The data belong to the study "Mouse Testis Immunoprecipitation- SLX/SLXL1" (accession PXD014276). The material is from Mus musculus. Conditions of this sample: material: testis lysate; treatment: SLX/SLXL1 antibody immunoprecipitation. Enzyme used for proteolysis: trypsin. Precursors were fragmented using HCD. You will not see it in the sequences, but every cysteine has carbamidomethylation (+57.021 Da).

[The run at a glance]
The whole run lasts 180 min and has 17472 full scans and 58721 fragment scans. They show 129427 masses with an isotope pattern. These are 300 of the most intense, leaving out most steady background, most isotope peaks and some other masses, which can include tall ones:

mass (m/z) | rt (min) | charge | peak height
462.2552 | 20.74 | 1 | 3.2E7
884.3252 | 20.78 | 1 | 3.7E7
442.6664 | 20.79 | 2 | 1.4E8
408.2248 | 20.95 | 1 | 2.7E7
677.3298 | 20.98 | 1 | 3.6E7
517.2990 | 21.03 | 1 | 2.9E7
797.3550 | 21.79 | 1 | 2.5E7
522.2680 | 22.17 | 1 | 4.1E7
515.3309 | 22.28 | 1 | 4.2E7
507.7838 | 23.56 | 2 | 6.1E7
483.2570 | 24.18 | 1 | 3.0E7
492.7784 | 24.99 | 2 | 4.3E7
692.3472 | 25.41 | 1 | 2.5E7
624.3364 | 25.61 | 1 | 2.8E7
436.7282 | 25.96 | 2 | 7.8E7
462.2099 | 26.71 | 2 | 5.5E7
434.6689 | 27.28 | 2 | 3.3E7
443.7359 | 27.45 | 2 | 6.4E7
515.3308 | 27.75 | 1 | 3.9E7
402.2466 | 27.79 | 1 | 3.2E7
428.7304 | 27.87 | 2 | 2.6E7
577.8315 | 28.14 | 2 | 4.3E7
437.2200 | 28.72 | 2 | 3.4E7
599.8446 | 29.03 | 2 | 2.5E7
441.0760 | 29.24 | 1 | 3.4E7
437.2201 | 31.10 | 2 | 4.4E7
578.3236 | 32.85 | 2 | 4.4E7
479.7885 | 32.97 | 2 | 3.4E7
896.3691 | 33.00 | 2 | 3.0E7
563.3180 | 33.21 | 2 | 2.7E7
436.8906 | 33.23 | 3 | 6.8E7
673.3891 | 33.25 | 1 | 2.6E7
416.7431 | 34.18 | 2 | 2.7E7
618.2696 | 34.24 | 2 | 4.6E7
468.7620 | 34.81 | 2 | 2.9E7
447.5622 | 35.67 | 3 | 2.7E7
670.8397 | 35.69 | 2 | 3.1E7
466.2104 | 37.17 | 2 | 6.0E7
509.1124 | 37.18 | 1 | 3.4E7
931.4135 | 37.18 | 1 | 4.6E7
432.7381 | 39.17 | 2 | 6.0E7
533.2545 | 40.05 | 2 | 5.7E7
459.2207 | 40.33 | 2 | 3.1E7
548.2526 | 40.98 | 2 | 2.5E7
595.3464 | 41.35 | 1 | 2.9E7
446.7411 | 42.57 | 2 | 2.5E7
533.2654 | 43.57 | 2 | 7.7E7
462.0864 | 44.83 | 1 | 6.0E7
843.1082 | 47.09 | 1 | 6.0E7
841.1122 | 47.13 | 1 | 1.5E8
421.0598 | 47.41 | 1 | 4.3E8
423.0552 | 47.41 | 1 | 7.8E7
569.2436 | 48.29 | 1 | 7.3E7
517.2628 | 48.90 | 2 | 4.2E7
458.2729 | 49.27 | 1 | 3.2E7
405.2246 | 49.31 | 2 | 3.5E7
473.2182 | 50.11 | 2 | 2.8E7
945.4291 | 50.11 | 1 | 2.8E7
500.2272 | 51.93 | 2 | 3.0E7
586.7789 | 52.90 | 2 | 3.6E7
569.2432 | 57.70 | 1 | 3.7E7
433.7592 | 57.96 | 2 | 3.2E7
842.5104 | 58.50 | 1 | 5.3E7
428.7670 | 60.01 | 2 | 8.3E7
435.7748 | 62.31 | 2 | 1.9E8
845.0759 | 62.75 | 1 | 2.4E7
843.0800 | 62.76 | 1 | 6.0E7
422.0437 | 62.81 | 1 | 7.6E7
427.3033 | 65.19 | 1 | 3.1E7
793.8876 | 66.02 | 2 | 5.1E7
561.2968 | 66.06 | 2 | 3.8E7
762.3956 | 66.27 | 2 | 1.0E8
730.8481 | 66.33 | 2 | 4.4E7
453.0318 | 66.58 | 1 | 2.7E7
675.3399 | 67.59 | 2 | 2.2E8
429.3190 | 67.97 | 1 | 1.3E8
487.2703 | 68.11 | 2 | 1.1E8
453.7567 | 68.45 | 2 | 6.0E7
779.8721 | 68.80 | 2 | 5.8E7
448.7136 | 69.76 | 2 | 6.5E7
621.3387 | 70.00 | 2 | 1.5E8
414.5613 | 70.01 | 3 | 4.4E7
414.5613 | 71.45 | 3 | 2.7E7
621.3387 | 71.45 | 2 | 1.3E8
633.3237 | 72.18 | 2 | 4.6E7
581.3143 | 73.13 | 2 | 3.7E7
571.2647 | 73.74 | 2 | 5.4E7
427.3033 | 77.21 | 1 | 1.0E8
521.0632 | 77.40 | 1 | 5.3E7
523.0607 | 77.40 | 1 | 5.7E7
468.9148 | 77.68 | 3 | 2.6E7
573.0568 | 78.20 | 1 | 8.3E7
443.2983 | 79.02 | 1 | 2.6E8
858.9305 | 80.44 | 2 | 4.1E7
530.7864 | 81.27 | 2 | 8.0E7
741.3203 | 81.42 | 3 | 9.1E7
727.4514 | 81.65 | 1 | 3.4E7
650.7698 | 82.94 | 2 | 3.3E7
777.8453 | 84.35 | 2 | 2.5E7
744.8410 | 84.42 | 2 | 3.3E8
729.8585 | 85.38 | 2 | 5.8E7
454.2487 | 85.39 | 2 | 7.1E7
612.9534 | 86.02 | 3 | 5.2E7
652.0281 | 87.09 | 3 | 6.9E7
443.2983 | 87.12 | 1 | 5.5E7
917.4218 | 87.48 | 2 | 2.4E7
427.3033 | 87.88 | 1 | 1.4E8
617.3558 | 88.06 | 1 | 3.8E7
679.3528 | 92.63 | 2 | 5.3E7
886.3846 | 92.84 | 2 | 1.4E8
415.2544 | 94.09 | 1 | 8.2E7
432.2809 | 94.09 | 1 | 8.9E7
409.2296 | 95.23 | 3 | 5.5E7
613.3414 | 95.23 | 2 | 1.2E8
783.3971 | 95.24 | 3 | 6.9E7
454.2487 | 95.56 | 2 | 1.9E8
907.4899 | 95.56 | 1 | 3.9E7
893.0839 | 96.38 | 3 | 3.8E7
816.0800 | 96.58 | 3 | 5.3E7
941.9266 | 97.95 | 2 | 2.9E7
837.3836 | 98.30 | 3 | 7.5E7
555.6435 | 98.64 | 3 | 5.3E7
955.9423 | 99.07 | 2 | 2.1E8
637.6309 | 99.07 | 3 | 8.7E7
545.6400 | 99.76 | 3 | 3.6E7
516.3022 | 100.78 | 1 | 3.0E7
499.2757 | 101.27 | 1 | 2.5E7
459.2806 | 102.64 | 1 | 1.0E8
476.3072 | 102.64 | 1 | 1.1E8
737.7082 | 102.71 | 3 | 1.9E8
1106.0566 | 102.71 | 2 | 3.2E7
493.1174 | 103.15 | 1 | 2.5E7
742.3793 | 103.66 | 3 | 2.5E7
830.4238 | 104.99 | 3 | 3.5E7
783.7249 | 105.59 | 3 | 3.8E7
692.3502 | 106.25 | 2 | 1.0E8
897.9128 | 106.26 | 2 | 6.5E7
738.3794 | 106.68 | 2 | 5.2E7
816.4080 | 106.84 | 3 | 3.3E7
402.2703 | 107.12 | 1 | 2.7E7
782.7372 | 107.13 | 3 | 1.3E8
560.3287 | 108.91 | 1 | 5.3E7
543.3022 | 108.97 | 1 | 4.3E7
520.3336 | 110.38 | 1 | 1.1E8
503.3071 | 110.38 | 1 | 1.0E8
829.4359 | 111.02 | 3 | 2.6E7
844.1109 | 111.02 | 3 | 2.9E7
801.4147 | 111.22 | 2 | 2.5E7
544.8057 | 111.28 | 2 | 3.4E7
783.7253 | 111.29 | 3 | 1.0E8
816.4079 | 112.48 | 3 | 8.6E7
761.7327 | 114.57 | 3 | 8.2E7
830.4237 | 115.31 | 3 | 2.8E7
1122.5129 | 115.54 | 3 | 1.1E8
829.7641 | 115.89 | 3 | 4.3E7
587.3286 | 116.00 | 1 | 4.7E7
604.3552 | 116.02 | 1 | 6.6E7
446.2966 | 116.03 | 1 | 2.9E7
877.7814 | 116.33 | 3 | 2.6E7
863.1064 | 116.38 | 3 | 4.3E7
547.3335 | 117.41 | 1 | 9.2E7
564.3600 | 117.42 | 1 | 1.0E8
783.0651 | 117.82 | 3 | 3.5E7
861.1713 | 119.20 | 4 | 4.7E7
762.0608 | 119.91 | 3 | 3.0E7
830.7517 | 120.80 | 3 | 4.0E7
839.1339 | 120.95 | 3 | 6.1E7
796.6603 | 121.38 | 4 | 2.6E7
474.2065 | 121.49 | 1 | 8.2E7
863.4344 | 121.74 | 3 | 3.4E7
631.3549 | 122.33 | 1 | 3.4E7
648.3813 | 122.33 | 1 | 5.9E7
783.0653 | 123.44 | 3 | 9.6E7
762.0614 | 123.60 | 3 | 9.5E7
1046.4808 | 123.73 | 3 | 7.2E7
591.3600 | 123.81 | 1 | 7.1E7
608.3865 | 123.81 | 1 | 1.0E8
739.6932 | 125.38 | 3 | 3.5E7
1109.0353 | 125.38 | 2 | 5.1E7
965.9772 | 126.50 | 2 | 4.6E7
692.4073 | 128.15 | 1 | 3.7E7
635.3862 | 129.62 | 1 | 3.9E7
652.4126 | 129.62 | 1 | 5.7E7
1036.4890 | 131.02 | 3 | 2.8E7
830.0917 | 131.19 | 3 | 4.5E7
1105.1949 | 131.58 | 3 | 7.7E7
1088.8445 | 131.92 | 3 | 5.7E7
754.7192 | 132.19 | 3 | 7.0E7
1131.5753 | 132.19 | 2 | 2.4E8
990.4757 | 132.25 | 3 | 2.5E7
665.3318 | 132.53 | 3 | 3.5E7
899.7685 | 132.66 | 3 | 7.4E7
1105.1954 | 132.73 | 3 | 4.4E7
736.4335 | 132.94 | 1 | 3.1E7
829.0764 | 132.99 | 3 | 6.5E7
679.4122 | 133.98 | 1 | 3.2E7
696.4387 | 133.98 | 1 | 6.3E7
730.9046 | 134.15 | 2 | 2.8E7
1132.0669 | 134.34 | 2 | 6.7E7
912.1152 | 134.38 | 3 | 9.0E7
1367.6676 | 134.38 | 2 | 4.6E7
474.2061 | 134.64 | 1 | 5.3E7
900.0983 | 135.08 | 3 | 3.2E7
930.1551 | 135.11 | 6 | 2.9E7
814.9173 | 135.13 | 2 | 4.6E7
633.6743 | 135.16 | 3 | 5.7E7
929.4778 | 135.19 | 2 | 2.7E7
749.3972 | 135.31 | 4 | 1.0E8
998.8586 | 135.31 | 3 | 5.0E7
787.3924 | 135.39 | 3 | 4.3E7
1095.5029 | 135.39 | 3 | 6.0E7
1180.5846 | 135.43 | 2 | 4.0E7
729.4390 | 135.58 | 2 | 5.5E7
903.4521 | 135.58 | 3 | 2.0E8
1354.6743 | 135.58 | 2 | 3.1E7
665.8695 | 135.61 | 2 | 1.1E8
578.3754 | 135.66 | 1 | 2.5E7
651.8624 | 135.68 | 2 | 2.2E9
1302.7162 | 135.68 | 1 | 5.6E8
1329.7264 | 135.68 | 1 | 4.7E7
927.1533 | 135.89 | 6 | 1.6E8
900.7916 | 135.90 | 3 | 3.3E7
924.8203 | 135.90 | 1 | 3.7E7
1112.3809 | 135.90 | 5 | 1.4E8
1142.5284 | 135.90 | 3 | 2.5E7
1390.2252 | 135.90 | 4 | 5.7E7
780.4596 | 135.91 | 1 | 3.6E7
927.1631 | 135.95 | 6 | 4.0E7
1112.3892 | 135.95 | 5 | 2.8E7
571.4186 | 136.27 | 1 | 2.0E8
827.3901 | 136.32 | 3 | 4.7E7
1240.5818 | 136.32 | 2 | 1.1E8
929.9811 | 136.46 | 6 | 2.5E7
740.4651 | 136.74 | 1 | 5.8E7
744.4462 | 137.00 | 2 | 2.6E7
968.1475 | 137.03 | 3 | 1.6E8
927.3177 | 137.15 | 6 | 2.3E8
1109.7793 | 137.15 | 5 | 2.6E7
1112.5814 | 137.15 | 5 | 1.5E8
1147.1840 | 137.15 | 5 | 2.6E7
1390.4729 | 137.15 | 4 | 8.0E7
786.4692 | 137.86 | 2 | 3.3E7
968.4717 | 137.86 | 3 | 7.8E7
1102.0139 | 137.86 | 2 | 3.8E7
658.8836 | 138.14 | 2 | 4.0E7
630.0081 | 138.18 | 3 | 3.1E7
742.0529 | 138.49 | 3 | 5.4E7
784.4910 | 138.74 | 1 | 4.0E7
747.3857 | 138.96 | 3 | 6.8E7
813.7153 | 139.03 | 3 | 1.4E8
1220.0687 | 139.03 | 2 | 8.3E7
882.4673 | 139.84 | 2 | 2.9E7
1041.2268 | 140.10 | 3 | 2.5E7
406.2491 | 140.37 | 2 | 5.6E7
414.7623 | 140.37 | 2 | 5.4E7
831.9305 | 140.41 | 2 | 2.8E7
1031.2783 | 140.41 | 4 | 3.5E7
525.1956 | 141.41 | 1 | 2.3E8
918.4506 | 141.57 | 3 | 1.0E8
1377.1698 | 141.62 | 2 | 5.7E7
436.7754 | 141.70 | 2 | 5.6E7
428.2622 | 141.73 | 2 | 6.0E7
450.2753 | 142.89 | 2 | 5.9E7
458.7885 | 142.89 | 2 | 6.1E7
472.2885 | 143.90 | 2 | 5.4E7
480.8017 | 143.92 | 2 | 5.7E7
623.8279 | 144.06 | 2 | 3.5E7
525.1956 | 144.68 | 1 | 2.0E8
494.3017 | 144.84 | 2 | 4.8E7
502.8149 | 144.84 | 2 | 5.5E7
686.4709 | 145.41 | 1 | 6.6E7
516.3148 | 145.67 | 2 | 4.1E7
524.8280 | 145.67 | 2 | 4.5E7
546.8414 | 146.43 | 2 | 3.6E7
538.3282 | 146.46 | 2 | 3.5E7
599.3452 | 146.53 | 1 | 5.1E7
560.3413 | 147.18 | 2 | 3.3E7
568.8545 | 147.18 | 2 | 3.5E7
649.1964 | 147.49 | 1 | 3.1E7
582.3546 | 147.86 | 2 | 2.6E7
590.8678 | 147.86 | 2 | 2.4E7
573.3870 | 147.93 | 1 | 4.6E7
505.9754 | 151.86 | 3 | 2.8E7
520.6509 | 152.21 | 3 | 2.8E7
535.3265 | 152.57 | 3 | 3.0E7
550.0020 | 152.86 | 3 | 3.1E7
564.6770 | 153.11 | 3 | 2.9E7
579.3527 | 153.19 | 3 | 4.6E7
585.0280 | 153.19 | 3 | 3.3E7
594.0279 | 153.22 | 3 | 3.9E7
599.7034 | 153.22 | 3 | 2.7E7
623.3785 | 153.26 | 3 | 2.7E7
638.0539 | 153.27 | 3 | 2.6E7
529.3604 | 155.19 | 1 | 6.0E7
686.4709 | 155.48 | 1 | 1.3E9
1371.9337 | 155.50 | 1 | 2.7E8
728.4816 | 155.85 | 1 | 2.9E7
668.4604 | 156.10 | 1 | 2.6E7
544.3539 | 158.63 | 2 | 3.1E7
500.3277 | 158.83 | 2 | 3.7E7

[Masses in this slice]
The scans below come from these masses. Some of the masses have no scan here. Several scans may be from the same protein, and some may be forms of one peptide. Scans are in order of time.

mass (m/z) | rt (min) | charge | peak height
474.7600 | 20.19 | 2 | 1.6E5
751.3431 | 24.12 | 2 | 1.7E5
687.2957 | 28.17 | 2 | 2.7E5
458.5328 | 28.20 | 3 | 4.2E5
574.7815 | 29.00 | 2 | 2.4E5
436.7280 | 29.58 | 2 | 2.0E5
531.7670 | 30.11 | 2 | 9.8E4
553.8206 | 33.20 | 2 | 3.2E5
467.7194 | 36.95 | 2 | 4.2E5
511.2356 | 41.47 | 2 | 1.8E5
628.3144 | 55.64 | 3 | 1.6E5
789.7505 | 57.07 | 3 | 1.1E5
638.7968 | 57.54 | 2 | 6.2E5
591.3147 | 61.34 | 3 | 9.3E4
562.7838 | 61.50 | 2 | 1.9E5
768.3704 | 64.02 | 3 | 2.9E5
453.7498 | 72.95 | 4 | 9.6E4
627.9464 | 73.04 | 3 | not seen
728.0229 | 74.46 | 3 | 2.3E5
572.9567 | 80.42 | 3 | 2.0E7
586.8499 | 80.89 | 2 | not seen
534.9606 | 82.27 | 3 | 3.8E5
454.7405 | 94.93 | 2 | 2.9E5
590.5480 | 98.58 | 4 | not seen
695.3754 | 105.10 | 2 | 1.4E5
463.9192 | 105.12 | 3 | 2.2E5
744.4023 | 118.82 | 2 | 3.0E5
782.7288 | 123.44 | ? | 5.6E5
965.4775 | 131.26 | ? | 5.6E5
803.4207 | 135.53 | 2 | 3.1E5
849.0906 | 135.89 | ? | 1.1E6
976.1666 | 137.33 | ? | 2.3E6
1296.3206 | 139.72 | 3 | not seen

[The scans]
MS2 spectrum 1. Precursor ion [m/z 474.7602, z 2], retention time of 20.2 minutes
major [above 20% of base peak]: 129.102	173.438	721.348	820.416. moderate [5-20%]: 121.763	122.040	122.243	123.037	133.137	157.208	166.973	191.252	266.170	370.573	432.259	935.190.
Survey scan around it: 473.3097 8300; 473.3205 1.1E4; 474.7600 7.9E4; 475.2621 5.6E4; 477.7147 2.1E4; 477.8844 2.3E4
Explained peaks: 432.259: y3, 721.348: y6, 820.416: y7
Hits:
- KVSSDKER - 0.90
Source protein: F-actin-uncapping protein LRRC16A (Carmil1, Q6EDY6)

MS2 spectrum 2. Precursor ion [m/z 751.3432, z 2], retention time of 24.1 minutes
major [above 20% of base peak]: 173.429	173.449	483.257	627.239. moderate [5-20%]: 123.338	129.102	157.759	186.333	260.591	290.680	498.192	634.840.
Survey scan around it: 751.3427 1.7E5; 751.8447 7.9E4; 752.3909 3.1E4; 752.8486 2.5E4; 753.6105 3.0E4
Explained peaks: 498.192: b5, 627.239: b6, 129.102: y1-H2O
Hits:
- SSDAHELGEGDEKK - 0.60
Source protein: F-actin-uncapping protein LRRC16A (Carmil1, Q6EDY6), if the peptide is right

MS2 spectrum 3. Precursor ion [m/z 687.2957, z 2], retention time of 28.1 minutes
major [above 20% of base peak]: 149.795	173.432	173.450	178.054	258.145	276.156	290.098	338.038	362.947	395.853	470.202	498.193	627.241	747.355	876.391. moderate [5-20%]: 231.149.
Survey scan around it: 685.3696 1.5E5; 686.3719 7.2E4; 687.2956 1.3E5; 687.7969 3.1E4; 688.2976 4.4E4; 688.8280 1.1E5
Explained peaks: 276.156: y2, 747.355: y7, 876.391: y8, 290.098: b3, 498.193: b5, 627.241: b6, 258.145: y2-H2O, 470.202: a5
Hits:
- SSDAHELGEGDEK - 0.90
Source protein: F-actin-uncapping protein LRRC16A (Carmil1, Q6EDY6)

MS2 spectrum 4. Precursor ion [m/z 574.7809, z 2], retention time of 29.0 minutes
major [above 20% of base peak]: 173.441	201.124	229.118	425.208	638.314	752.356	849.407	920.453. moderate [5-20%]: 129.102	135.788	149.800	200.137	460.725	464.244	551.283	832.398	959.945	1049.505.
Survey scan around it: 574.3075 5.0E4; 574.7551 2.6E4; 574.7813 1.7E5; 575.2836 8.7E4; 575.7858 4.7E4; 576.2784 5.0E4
Explained peaks: 464.244: y4, 551.283: y5, 638.314: y6, 752.356: y7, 849.407: y8, 425.208: y8²⁺, 920.453: y9, 460.725: y9²⁺, 1049.505: y10, 229.118: b2, 201.124: a2
Hits:
- VEAPNSSTTSR - 0.99
Source protein: Cytosolic 5'-nucleotidase 1B (Nt5c1b, Q91YE9)

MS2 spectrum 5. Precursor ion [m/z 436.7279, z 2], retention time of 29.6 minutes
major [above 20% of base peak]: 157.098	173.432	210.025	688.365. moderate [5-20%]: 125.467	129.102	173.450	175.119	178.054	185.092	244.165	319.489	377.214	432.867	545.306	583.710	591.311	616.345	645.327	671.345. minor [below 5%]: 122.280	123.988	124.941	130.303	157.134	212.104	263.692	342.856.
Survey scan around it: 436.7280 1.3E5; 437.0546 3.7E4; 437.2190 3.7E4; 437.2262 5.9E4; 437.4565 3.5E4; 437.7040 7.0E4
Explained peaks: 175.119: y1, 377.214: y3, 591.311: y5, 688.365: y6, 185.092: b2, 157.098: a2
Hits:
- SPPVDTTR - 0.98
Source protein: F-actin-uncapping protein LRRC16A (Carmil1, Q6EDY6)

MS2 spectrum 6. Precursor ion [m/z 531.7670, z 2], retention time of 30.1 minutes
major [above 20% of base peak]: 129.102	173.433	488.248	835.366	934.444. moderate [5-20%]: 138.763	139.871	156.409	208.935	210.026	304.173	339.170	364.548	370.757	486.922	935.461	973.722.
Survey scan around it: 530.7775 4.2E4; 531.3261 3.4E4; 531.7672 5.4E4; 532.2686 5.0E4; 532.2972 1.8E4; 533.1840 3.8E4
Explained peaks: 488.248: y4, 835.366: y7, 934.444: y8
Hits:
- KVSMEPSER - 0.90
Source protein: F-actin-uncapping protein LRRC16A (Carmil1, Q6EDY6)

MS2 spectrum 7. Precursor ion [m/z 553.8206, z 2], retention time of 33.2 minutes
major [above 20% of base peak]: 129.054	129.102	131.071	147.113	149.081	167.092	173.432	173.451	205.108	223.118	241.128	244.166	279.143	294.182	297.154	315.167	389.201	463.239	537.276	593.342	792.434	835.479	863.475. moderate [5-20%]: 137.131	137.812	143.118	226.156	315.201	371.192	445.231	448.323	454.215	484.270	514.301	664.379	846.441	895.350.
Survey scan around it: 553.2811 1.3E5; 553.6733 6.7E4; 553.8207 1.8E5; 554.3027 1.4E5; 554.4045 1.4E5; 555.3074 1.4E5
Explained peaks: 147.113: y1, 244.166: y2, 315.201: y3, 792.434: b7, 863.475: b8, 129.102: y1-H2O, 226.156: y2-H2O, 846.441: b8-NH3, 835.479: a8
Hits:
- TATFKSRAPK - 0.40
Source protein: Protein capicua homolog (Cic, Q924A2), if the peptide is right

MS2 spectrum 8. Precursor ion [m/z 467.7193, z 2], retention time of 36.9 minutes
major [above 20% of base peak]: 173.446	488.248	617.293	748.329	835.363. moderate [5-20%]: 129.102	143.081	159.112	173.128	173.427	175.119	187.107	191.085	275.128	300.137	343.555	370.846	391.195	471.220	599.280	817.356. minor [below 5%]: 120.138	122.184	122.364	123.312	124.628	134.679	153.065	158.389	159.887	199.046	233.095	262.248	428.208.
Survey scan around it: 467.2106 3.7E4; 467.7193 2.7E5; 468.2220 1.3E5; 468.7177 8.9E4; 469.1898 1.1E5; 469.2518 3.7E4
Explained peaks: 175.119: y1, 391.195: y3, 488.248: y4, 617.293: y5, 748.329: y6, 835.363: y7, 187.107: b2, 471.220: y4-NH3, 599.280: y5-H2O, 817.356: y7-H2O, 300.137: b3-H2O, 159.112: a2
Hits:
- VSMEPSER - 0.99
Source protein: F-actin-uncapping protein LRRC16A (Carmil1, Q6EDY6)

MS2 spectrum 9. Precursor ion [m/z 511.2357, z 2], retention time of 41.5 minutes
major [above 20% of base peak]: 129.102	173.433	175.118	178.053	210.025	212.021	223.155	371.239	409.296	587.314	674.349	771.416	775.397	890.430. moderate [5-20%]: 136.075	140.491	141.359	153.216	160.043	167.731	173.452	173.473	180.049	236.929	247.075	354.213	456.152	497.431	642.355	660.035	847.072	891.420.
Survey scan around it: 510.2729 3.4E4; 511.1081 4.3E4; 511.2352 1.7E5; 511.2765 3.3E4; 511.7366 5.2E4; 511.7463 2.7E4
Explained peaks: 175.118: y1, 371.239: y3, 587.314: y5, 674.349: y6, 775.397: y7, 890.430: y8, 247.075: b2, 354.213: y3-NH3
Hits:
- MDTSTDPVR - 0.99
Source protein: A-kinase anchor protein 3 (Akap3, O88987)

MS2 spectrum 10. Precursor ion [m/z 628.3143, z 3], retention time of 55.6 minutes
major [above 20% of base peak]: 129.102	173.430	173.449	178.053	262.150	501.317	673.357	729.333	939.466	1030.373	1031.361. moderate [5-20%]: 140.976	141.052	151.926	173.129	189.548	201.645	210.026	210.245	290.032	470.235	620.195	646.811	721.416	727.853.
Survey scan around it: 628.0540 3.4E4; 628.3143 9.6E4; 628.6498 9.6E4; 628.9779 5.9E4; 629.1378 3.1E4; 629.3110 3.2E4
Explained peaks: 262.150: y2, 729.333: y6, 939.466: y8, 470.235: y8²⁺, 646.811: y11-NH3²⁺, 173.129: a2
Hits:
- LSTQGSQELPLHNTDSR - 0.60
Source protein: Cytosolic 5'-nucleotidase 1B (Nt5c1b, Q91YE9), if the peptide is right

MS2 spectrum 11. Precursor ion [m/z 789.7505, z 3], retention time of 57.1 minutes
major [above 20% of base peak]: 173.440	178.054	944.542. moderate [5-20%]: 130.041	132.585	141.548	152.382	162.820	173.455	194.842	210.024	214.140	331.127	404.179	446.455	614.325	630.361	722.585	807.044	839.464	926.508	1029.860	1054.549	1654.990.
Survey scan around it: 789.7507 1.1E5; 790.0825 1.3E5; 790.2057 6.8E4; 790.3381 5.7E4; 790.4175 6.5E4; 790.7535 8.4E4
Explained peaks: 614.325: y6, 839.464: y8, 926.508: y9, 1054.549: y10, 944.542: y18²⁺, 331.127: b4-H2O
Hits:
- SSSSMPTSPKPLLQSPKPSPSAR - 0.60
Source protein: F-actin-uncapping protein LRRC16A (Carmil1, Q6EDY6), if the peptide is right

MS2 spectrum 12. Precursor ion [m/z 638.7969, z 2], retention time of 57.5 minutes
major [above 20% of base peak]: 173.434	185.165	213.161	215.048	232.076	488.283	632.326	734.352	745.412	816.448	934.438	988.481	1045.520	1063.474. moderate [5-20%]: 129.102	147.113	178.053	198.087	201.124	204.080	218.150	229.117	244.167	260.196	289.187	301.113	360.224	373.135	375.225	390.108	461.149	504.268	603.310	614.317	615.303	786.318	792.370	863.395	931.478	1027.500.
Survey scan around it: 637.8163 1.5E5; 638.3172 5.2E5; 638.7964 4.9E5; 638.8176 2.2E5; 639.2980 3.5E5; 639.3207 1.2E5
Explained peaks: 147.113: y1, 260.196: y2, 375.225: y3, 504.268: y4, 632.326: y5, 745.412: y6, 816.448: y7, 931.478: y8, 1045.520: y10, 232.076: b2, 461.149: b5, 129.102: y1-H2O, 614.317: y5-H2O, 615.303: y5-NH3, 1027.500: y10-H2O, 204.080: a2, 201.124: int. DL-CO, 229.117: int. DL, 301.113: int. GGDA, 373.135: int. QED, 390.108: int. CGGD
Hits:
- ACGGDAIQEDLK - 0.99
Source protein: F-actin-uncapping protein LRRC16A (Carmil1, Q6EDY6)
Looks chimeric with: LVEAEMDGAAAAK [z=2] - 213.161: b2, 218.150: y2, 289.187: y3, 360.224: y4, 488.283: y6, 603.310: y7, 734.352: y8, 863.395: y9, 934.438: y10, 1063.474: y11

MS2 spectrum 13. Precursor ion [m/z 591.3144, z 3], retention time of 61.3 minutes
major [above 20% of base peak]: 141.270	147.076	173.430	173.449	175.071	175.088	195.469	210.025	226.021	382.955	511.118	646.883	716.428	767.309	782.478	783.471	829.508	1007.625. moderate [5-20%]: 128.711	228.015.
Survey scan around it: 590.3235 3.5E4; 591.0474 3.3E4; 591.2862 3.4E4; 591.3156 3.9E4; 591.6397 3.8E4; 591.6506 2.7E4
Explained peaks: 782.478: y7, 1007.625: y9, 646.883: y12²⁺, 175.071: b2, 147.076: a2
Hits:
- SSSSMPTSPKPLLQSPK - 0.90
Source protein: F-actin-uncapping protein LRRC16A (Carmil1, Q6EDY6)

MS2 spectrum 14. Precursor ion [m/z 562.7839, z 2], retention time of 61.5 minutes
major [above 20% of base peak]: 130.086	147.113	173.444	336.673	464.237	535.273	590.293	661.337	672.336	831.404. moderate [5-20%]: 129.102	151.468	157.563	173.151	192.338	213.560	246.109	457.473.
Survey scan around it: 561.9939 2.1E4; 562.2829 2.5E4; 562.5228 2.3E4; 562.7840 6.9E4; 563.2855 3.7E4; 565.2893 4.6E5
Explained peaks: 147.113: y1, 464.237: y4, 535.273: y5, 672.336: y6, 336.673: y6²⁺, 590.293: b5, 661.337: b6, 129.102: y1-H2O, 130.086: y1-NH3, 831.404: b8-H2O
Hits:
- [Gln->pyro-Glu]-QDLIHASTEK - 0.90
Source protein: F-actin-uncapping protein LRRC16A (Carmil1, Q6EDY6)

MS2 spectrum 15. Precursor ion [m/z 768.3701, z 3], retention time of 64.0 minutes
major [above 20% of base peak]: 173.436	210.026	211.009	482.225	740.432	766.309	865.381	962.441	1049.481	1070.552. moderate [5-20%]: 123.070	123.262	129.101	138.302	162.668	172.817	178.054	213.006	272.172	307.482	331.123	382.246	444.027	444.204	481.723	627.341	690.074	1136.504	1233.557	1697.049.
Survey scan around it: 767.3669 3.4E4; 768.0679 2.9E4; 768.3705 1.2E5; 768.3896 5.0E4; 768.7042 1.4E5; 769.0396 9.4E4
Explained peaks: 766.309: y6, 865.381: y7, 962.441: y8, 481.723: y8²⁺, 1049.481: y9, 1136.504: y10, 1233.557: y11, 627.341: b6, 740.432: b7, 1070.552: b10, 331.123: int. SQD
Hits:
- KLGNDVISQDPSSPVSCNTER - 0.90
Source protein: F-actin-uncapping protein LRRC16A (Carmil1, Q6EDY6)

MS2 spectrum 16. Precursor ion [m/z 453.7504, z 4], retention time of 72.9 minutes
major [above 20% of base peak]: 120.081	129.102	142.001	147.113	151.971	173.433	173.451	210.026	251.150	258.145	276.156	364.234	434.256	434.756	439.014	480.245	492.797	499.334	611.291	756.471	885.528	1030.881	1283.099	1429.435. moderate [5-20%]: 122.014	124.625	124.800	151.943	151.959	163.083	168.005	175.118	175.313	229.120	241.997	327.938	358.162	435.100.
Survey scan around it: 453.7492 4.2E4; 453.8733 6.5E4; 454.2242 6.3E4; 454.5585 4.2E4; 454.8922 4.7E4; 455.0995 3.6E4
Explained peaks: 175.118: y1, 499.334: y4, 756.471: y6, 885.528: y7, 492.797: y8²⁺, 358.162: b3, 434.256: y7-H2O²⁺, 434.756: y7-NH3²⁺
Hits:
- EDLEVELVEEKPVKR - 0.90
Source protein: F-actin-uncapping protein LRRC16A (Carmil1, Q6EDY6)

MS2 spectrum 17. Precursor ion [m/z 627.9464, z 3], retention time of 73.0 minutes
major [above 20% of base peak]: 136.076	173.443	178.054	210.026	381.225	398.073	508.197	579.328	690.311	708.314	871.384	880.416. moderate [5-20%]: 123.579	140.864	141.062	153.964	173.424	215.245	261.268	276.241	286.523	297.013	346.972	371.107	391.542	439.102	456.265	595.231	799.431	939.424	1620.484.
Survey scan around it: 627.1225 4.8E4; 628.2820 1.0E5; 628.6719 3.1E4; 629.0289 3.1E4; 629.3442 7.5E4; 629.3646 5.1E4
Explained peaks: 381.225: y3, 579.328: y5, 880.416: y8, 508.197: b4, 595.231: b5, 708.314: b6, 871.384: b7, 690.311: b6-H2O, 136.076: imm. Y
Hits:
- CVHQ[Ammonia-loss]SLYMGDEPTPHK - 0.40
Source protein: A-kinase anchor protein 3 (Akap3, O88987), if the peptide is right

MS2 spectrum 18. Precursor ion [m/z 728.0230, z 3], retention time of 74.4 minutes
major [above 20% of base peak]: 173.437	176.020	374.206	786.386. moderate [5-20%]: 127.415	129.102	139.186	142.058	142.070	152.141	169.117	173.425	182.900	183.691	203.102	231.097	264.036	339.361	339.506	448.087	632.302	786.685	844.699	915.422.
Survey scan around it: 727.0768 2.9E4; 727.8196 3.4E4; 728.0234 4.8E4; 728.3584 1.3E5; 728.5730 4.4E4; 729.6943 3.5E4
Explained peaks: 632.302: y6, 786.386: y8, 915.422: y9, 231.097: b2, 203.102: a2
Hits:
- TEEIKTPEPLEEGPAEEAGR - 0.60
Source protein: F-actin-uncapping protein LRRC16A (Carmil1, Q6EDY6), if the peptide is right

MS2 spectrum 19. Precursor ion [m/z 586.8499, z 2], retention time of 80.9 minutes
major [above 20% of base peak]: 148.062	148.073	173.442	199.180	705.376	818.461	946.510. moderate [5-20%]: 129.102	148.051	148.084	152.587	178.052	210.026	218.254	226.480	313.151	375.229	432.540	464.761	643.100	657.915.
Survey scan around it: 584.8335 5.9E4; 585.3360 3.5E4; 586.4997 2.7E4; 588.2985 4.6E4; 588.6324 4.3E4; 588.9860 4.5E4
Explained peaks: 375.229: y3, 705.376: y7, 818.461: y8, 946.510: y9, 129.102: y1-H2O, 464.761: y9-H2O²⁺, 199.180: a2
Hits:
- LLQLSATAVEK - 0.90
Source protein: A-kinase anchor protein 3 (Akap3, O88987)

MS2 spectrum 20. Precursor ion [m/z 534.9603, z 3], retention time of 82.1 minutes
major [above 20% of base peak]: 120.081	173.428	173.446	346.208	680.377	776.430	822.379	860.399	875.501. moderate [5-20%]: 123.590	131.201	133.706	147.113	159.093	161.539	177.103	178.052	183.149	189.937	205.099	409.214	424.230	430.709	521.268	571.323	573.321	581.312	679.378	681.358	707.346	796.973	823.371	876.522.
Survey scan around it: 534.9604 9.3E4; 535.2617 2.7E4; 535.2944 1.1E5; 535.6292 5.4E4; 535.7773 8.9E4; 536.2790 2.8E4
Explained peaks: 147.113: y1, 346.208: y3, 679.378: y6, 776.430: y7, 875.501: y8, 205.099: b2, 177.103: a2, 120.081: imm. F
Hits:
- FGTITAHVPYGIAQK - 0.90
Source protein: Cytosolic 5'-nucleotidase 1B (Nt5c1b, Q91YE9)

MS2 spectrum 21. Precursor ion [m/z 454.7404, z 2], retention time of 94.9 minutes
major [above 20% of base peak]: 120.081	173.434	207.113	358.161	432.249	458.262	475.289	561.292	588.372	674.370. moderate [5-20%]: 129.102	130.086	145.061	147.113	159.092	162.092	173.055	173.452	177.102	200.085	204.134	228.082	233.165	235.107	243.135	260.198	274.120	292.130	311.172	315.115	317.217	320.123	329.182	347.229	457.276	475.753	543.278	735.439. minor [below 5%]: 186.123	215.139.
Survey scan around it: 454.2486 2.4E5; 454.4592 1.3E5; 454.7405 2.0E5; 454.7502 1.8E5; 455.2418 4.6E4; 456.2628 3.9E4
Explained peaks: 147.113: y1, 204.134: y2, 317.217: y3, 432.249: y4, 561.292: y5, 674.370: y6, 235.107: b2, 129.102: y1-H2O, 130.086: y1-NH3, 186.123: y2-H2O, 543.278: y5-H2O, 207.113: a2, 215.139: int. LE-CO, 243.135: int. LE, 358.161: int. LED, 120.081: imm. F
Hits:
- SFLEDLGK - 0.99
Source protein: Cytosolic 5'-nucleotidase 1B (Nt5c1b, Q91YE9)

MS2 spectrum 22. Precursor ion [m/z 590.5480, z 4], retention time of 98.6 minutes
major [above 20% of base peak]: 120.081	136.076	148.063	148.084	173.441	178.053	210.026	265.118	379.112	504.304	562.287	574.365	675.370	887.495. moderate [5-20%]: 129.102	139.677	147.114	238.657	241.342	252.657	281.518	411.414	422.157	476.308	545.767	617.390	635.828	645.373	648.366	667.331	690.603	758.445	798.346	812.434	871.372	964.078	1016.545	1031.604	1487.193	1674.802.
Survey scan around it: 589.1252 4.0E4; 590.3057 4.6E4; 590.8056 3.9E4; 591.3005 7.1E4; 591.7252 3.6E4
Explained peaks: 147.114: y1, 562.287: y5, 675.370: y6, 812.434: y7, 545.767: y9²⁺, 798.346: y13²⁺, 504.304: b4, 252.657: b4²⁺, 617.390: b5, 129.102: y1-H2O, 476.308: a4, 120.081: imm. F
Hits:
- IRPHIFFDDQMFHIESAQK - 0.90
Source protein: Cytosolic 5'-nucleotidase 1B (Nt5c1b, Q91YE9)

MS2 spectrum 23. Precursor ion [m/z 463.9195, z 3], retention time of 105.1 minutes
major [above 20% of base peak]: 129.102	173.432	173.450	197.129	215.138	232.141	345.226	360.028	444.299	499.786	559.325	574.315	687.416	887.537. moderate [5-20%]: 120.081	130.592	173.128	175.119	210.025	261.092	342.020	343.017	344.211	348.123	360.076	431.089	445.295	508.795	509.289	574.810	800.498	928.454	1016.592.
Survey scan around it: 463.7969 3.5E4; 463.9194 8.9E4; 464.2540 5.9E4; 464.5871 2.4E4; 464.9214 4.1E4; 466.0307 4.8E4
Explained peaks: 175.119: y1, 232.141: y2, 345.226: y3, 444.299: y4, 559.325: y5, 687.416: y6, 344.211: y6²⁺, 800.498: y7, 887.537: y8, 1016.592: y9, 508.795: y9²⁺, 574.315: y10²⁺, 499.786: y9-H2O²⁺, 928.454: b8-H2O, 215.138: a2, 261.092: int. ME, 348.123: int. MES
Hits:
- ELMESIKDVIGR - 0.99
Source protein: F-actin-uncapping protein LRRC16A (Carmil1, Q6EDY6)

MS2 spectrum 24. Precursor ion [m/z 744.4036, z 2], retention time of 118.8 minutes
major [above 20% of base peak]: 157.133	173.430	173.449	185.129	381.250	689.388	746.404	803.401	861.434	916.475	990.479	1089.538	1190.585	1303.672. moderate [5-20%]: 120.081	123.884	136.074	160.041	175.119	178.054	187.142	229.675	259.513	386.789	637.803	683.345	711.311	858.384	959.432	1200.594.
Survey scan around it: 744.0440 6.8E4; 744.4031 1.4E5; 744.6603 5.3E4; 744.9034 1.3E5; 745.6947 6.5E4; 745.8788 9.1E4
Explained peaks: 175.119: y1, 746.404: y6, 861.434: y7, 990.479: y8, 1089.538: y9, 1190.585: y10, 1303.672: y11, 185.129: b2, 381.250: b4-H2O, 157.133: a2
Hits:
- AILTVEDLTEVER - 0.99
Source protein: F-actin-uncapping protein LRRC16A (Carmil1, Q6EDY6)

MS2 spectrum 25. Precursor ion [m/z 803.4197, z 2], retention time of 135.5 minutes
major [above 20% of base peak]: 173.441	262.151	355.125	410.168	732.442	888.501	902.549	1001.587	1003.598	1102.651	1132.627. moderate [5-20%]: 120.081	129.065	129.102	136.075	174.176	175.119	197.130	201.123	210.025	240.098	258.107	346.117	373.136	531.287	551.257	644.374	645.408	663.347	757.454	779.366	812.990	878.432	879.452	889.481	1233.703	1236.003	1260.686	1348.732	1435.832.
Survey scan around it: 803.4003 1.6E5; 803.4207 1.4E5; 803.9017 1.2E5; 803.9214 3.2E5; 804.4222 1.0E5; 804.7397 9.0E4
Explained peaks: 175.119: y1, 645.408: y5, 732.442: y6, 902.549: y8, 1003.598: y9, 1102.651: y10, 1233.703: y11, 1348.732: y12, 258.107: b2, 373.136: b3, 240.098: b2-H2O, 355.125: b3-H2O, 201.123: int. VT, 120.081: imm. F
Hits:
- EQDMVTGLSPLLFR - 0.99
Source protein: non-specific serine/threonine protein kinase (Mast2, B1AST7)

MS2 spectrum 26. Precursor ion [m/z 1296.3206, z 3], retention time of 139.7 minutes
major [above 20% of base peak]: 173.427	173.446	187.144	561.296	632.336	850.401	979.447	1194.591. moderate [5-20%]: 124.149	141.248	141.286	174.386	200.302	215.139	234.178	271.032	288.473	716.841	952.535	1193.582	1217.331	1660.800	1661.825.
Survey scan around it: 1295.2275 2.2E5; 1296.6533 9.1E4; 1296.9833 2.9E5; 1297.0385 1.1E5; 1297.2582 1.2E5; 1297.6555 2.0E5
Explained peaks: 561.296: y5, 632.336: y6, 850.401: y8, 979.447: y9, 1193.582: y11, 1660.800: y15, 215.139: b2, 952.535: b8, 716.841: y13-H2O²⁺, 187.144: a2, 1194.591: y11+i
Hits:
- TLLPNLYHVGGASWAGASGLSSSPIQETLESMAGEVTR - 0.60
Source protein: F-actin-uncapping protein LRRC16A (Carmil1, Q6EDY6), if the peptide is right

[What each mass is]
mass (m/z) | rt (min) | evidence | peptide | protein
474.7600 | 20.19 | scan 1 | KVSSDKER | Carmil1
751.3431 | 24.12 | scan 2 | SSDAHELGEGDEKK (uncertain) | Carmil1, if the peptide is right
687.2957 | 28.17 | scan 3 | SSDAHELGEGDEK | Carmil1
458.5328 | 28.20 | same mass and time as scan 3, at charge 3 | SSDAHELGEGDEK | Carmil1
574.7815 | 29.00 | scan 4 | VEAPNSSTTSR | Nt5c1b
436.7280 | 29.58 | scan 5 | SPPVDTTR | Carmil1
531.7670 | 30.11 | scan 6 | KVSMEPSER | Carmil1
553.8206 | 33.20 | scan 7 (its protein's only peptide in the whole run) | TATFKSRAPK (only a guess) | Cic, if the peptide is right (rests on one peptide)
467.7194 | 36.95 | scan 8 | VSMEPSER | Carmil1
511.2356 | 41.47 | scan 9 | MDTSTDPVR | Akap3
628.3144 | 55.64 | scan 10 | LSTQGSQELPLHNTDSR (uncertain) | Nt5c1b, if the peptide is right
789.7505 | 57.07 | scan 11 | SSSSMPTSPKPLLQSPKPSPSAR (uncertain) | Carmil1, if the peptide is right
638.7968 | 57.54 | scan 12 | ACGGDAIQEDLK | Carmil1
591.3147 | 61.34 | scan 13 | SSSSMPTSPKPLLQSPK | Carmil1
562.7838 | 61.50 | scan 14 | [Gln->pyro-Glu]-QDLIHASTEK | Carmil1
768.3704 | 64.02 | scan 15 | KLGNDVISQDPSSPVSCNTER | Carmil1
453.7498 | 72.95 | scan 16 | EDLEVELVEEKPVKR | Carmil1
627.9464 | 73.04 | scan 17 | CVHQ[Ammonia-loss]SLYMGDEPTPHK (only a guess) | Akap3, if the peptide is right
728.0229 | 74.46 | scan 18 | TEEIKTPEPLEEGPAEEAGR (uncertain) | Carmil1, if the peptide is right
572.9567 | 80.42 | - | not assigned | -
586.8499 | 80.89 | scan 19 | LLQLSATAVEK | Akap3
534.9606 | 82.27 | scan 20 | FGTITAHVPYGIAQK | Nt5c1b
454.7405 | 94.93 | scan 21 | SFLEDLGK | Nt5c1b
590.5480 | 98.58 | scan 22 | IRPHIFFDDQMFHIESAQK | Nt5c1b
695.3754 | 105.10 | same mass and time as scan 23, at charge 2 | ELMESIKDVIGR | Carmil1
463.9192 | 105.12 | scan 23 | ELMESIKDVIGR | Carmil1
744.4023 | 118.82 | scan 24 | AILTVEDLTEVER | Carmil1
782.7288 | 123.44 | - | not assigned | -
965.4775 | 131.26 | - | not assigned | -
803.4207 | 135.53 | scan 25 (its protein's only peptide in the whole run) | EQDMVTGLSPLLFR | Mast2 (rests on one peptide)
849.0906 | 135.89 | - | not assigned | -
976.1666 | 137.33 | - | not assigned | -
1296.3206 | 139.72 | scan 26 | TLLPNLYHVGGASWAGASGLSSSPIQETLESMAGEVTR (uncertain) | Carmil1, if the peptide is right

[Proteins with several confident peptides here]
- Scans 1, 3, 5, 6, 8, 12, 13, 14, 15, 16, 23 and 24: 12 peptides of F-actin-uncapping protein LRRC16A (Carmil1, Q6EDY6). These scans cover residues 11-22, 129-137, 711-722, 805-814, 883-910, 1050-1062, 1103-1110, 1186-1206, 1248-1264 and 1307-1314 of its 1374 residues. Scans 2, 11, 18 and 26 may belong here too.
- Scans 4, 20, 21 and 22: 4 peptides of Cytosolic 5'-nucleotidase 1B (Nt5c1b, Q91YE9). These scans cover residues 88-98, 469-476 and 538-571 of its 573 residues. Scan 10 may belong here too.
- Scans 9 and 19: 2 peptides of A-kinase anchor protein 3 (Akap3, O88987). These scans cover residues 32-40 and 814-824 of its 864 residues. Scan 17 may belong here too.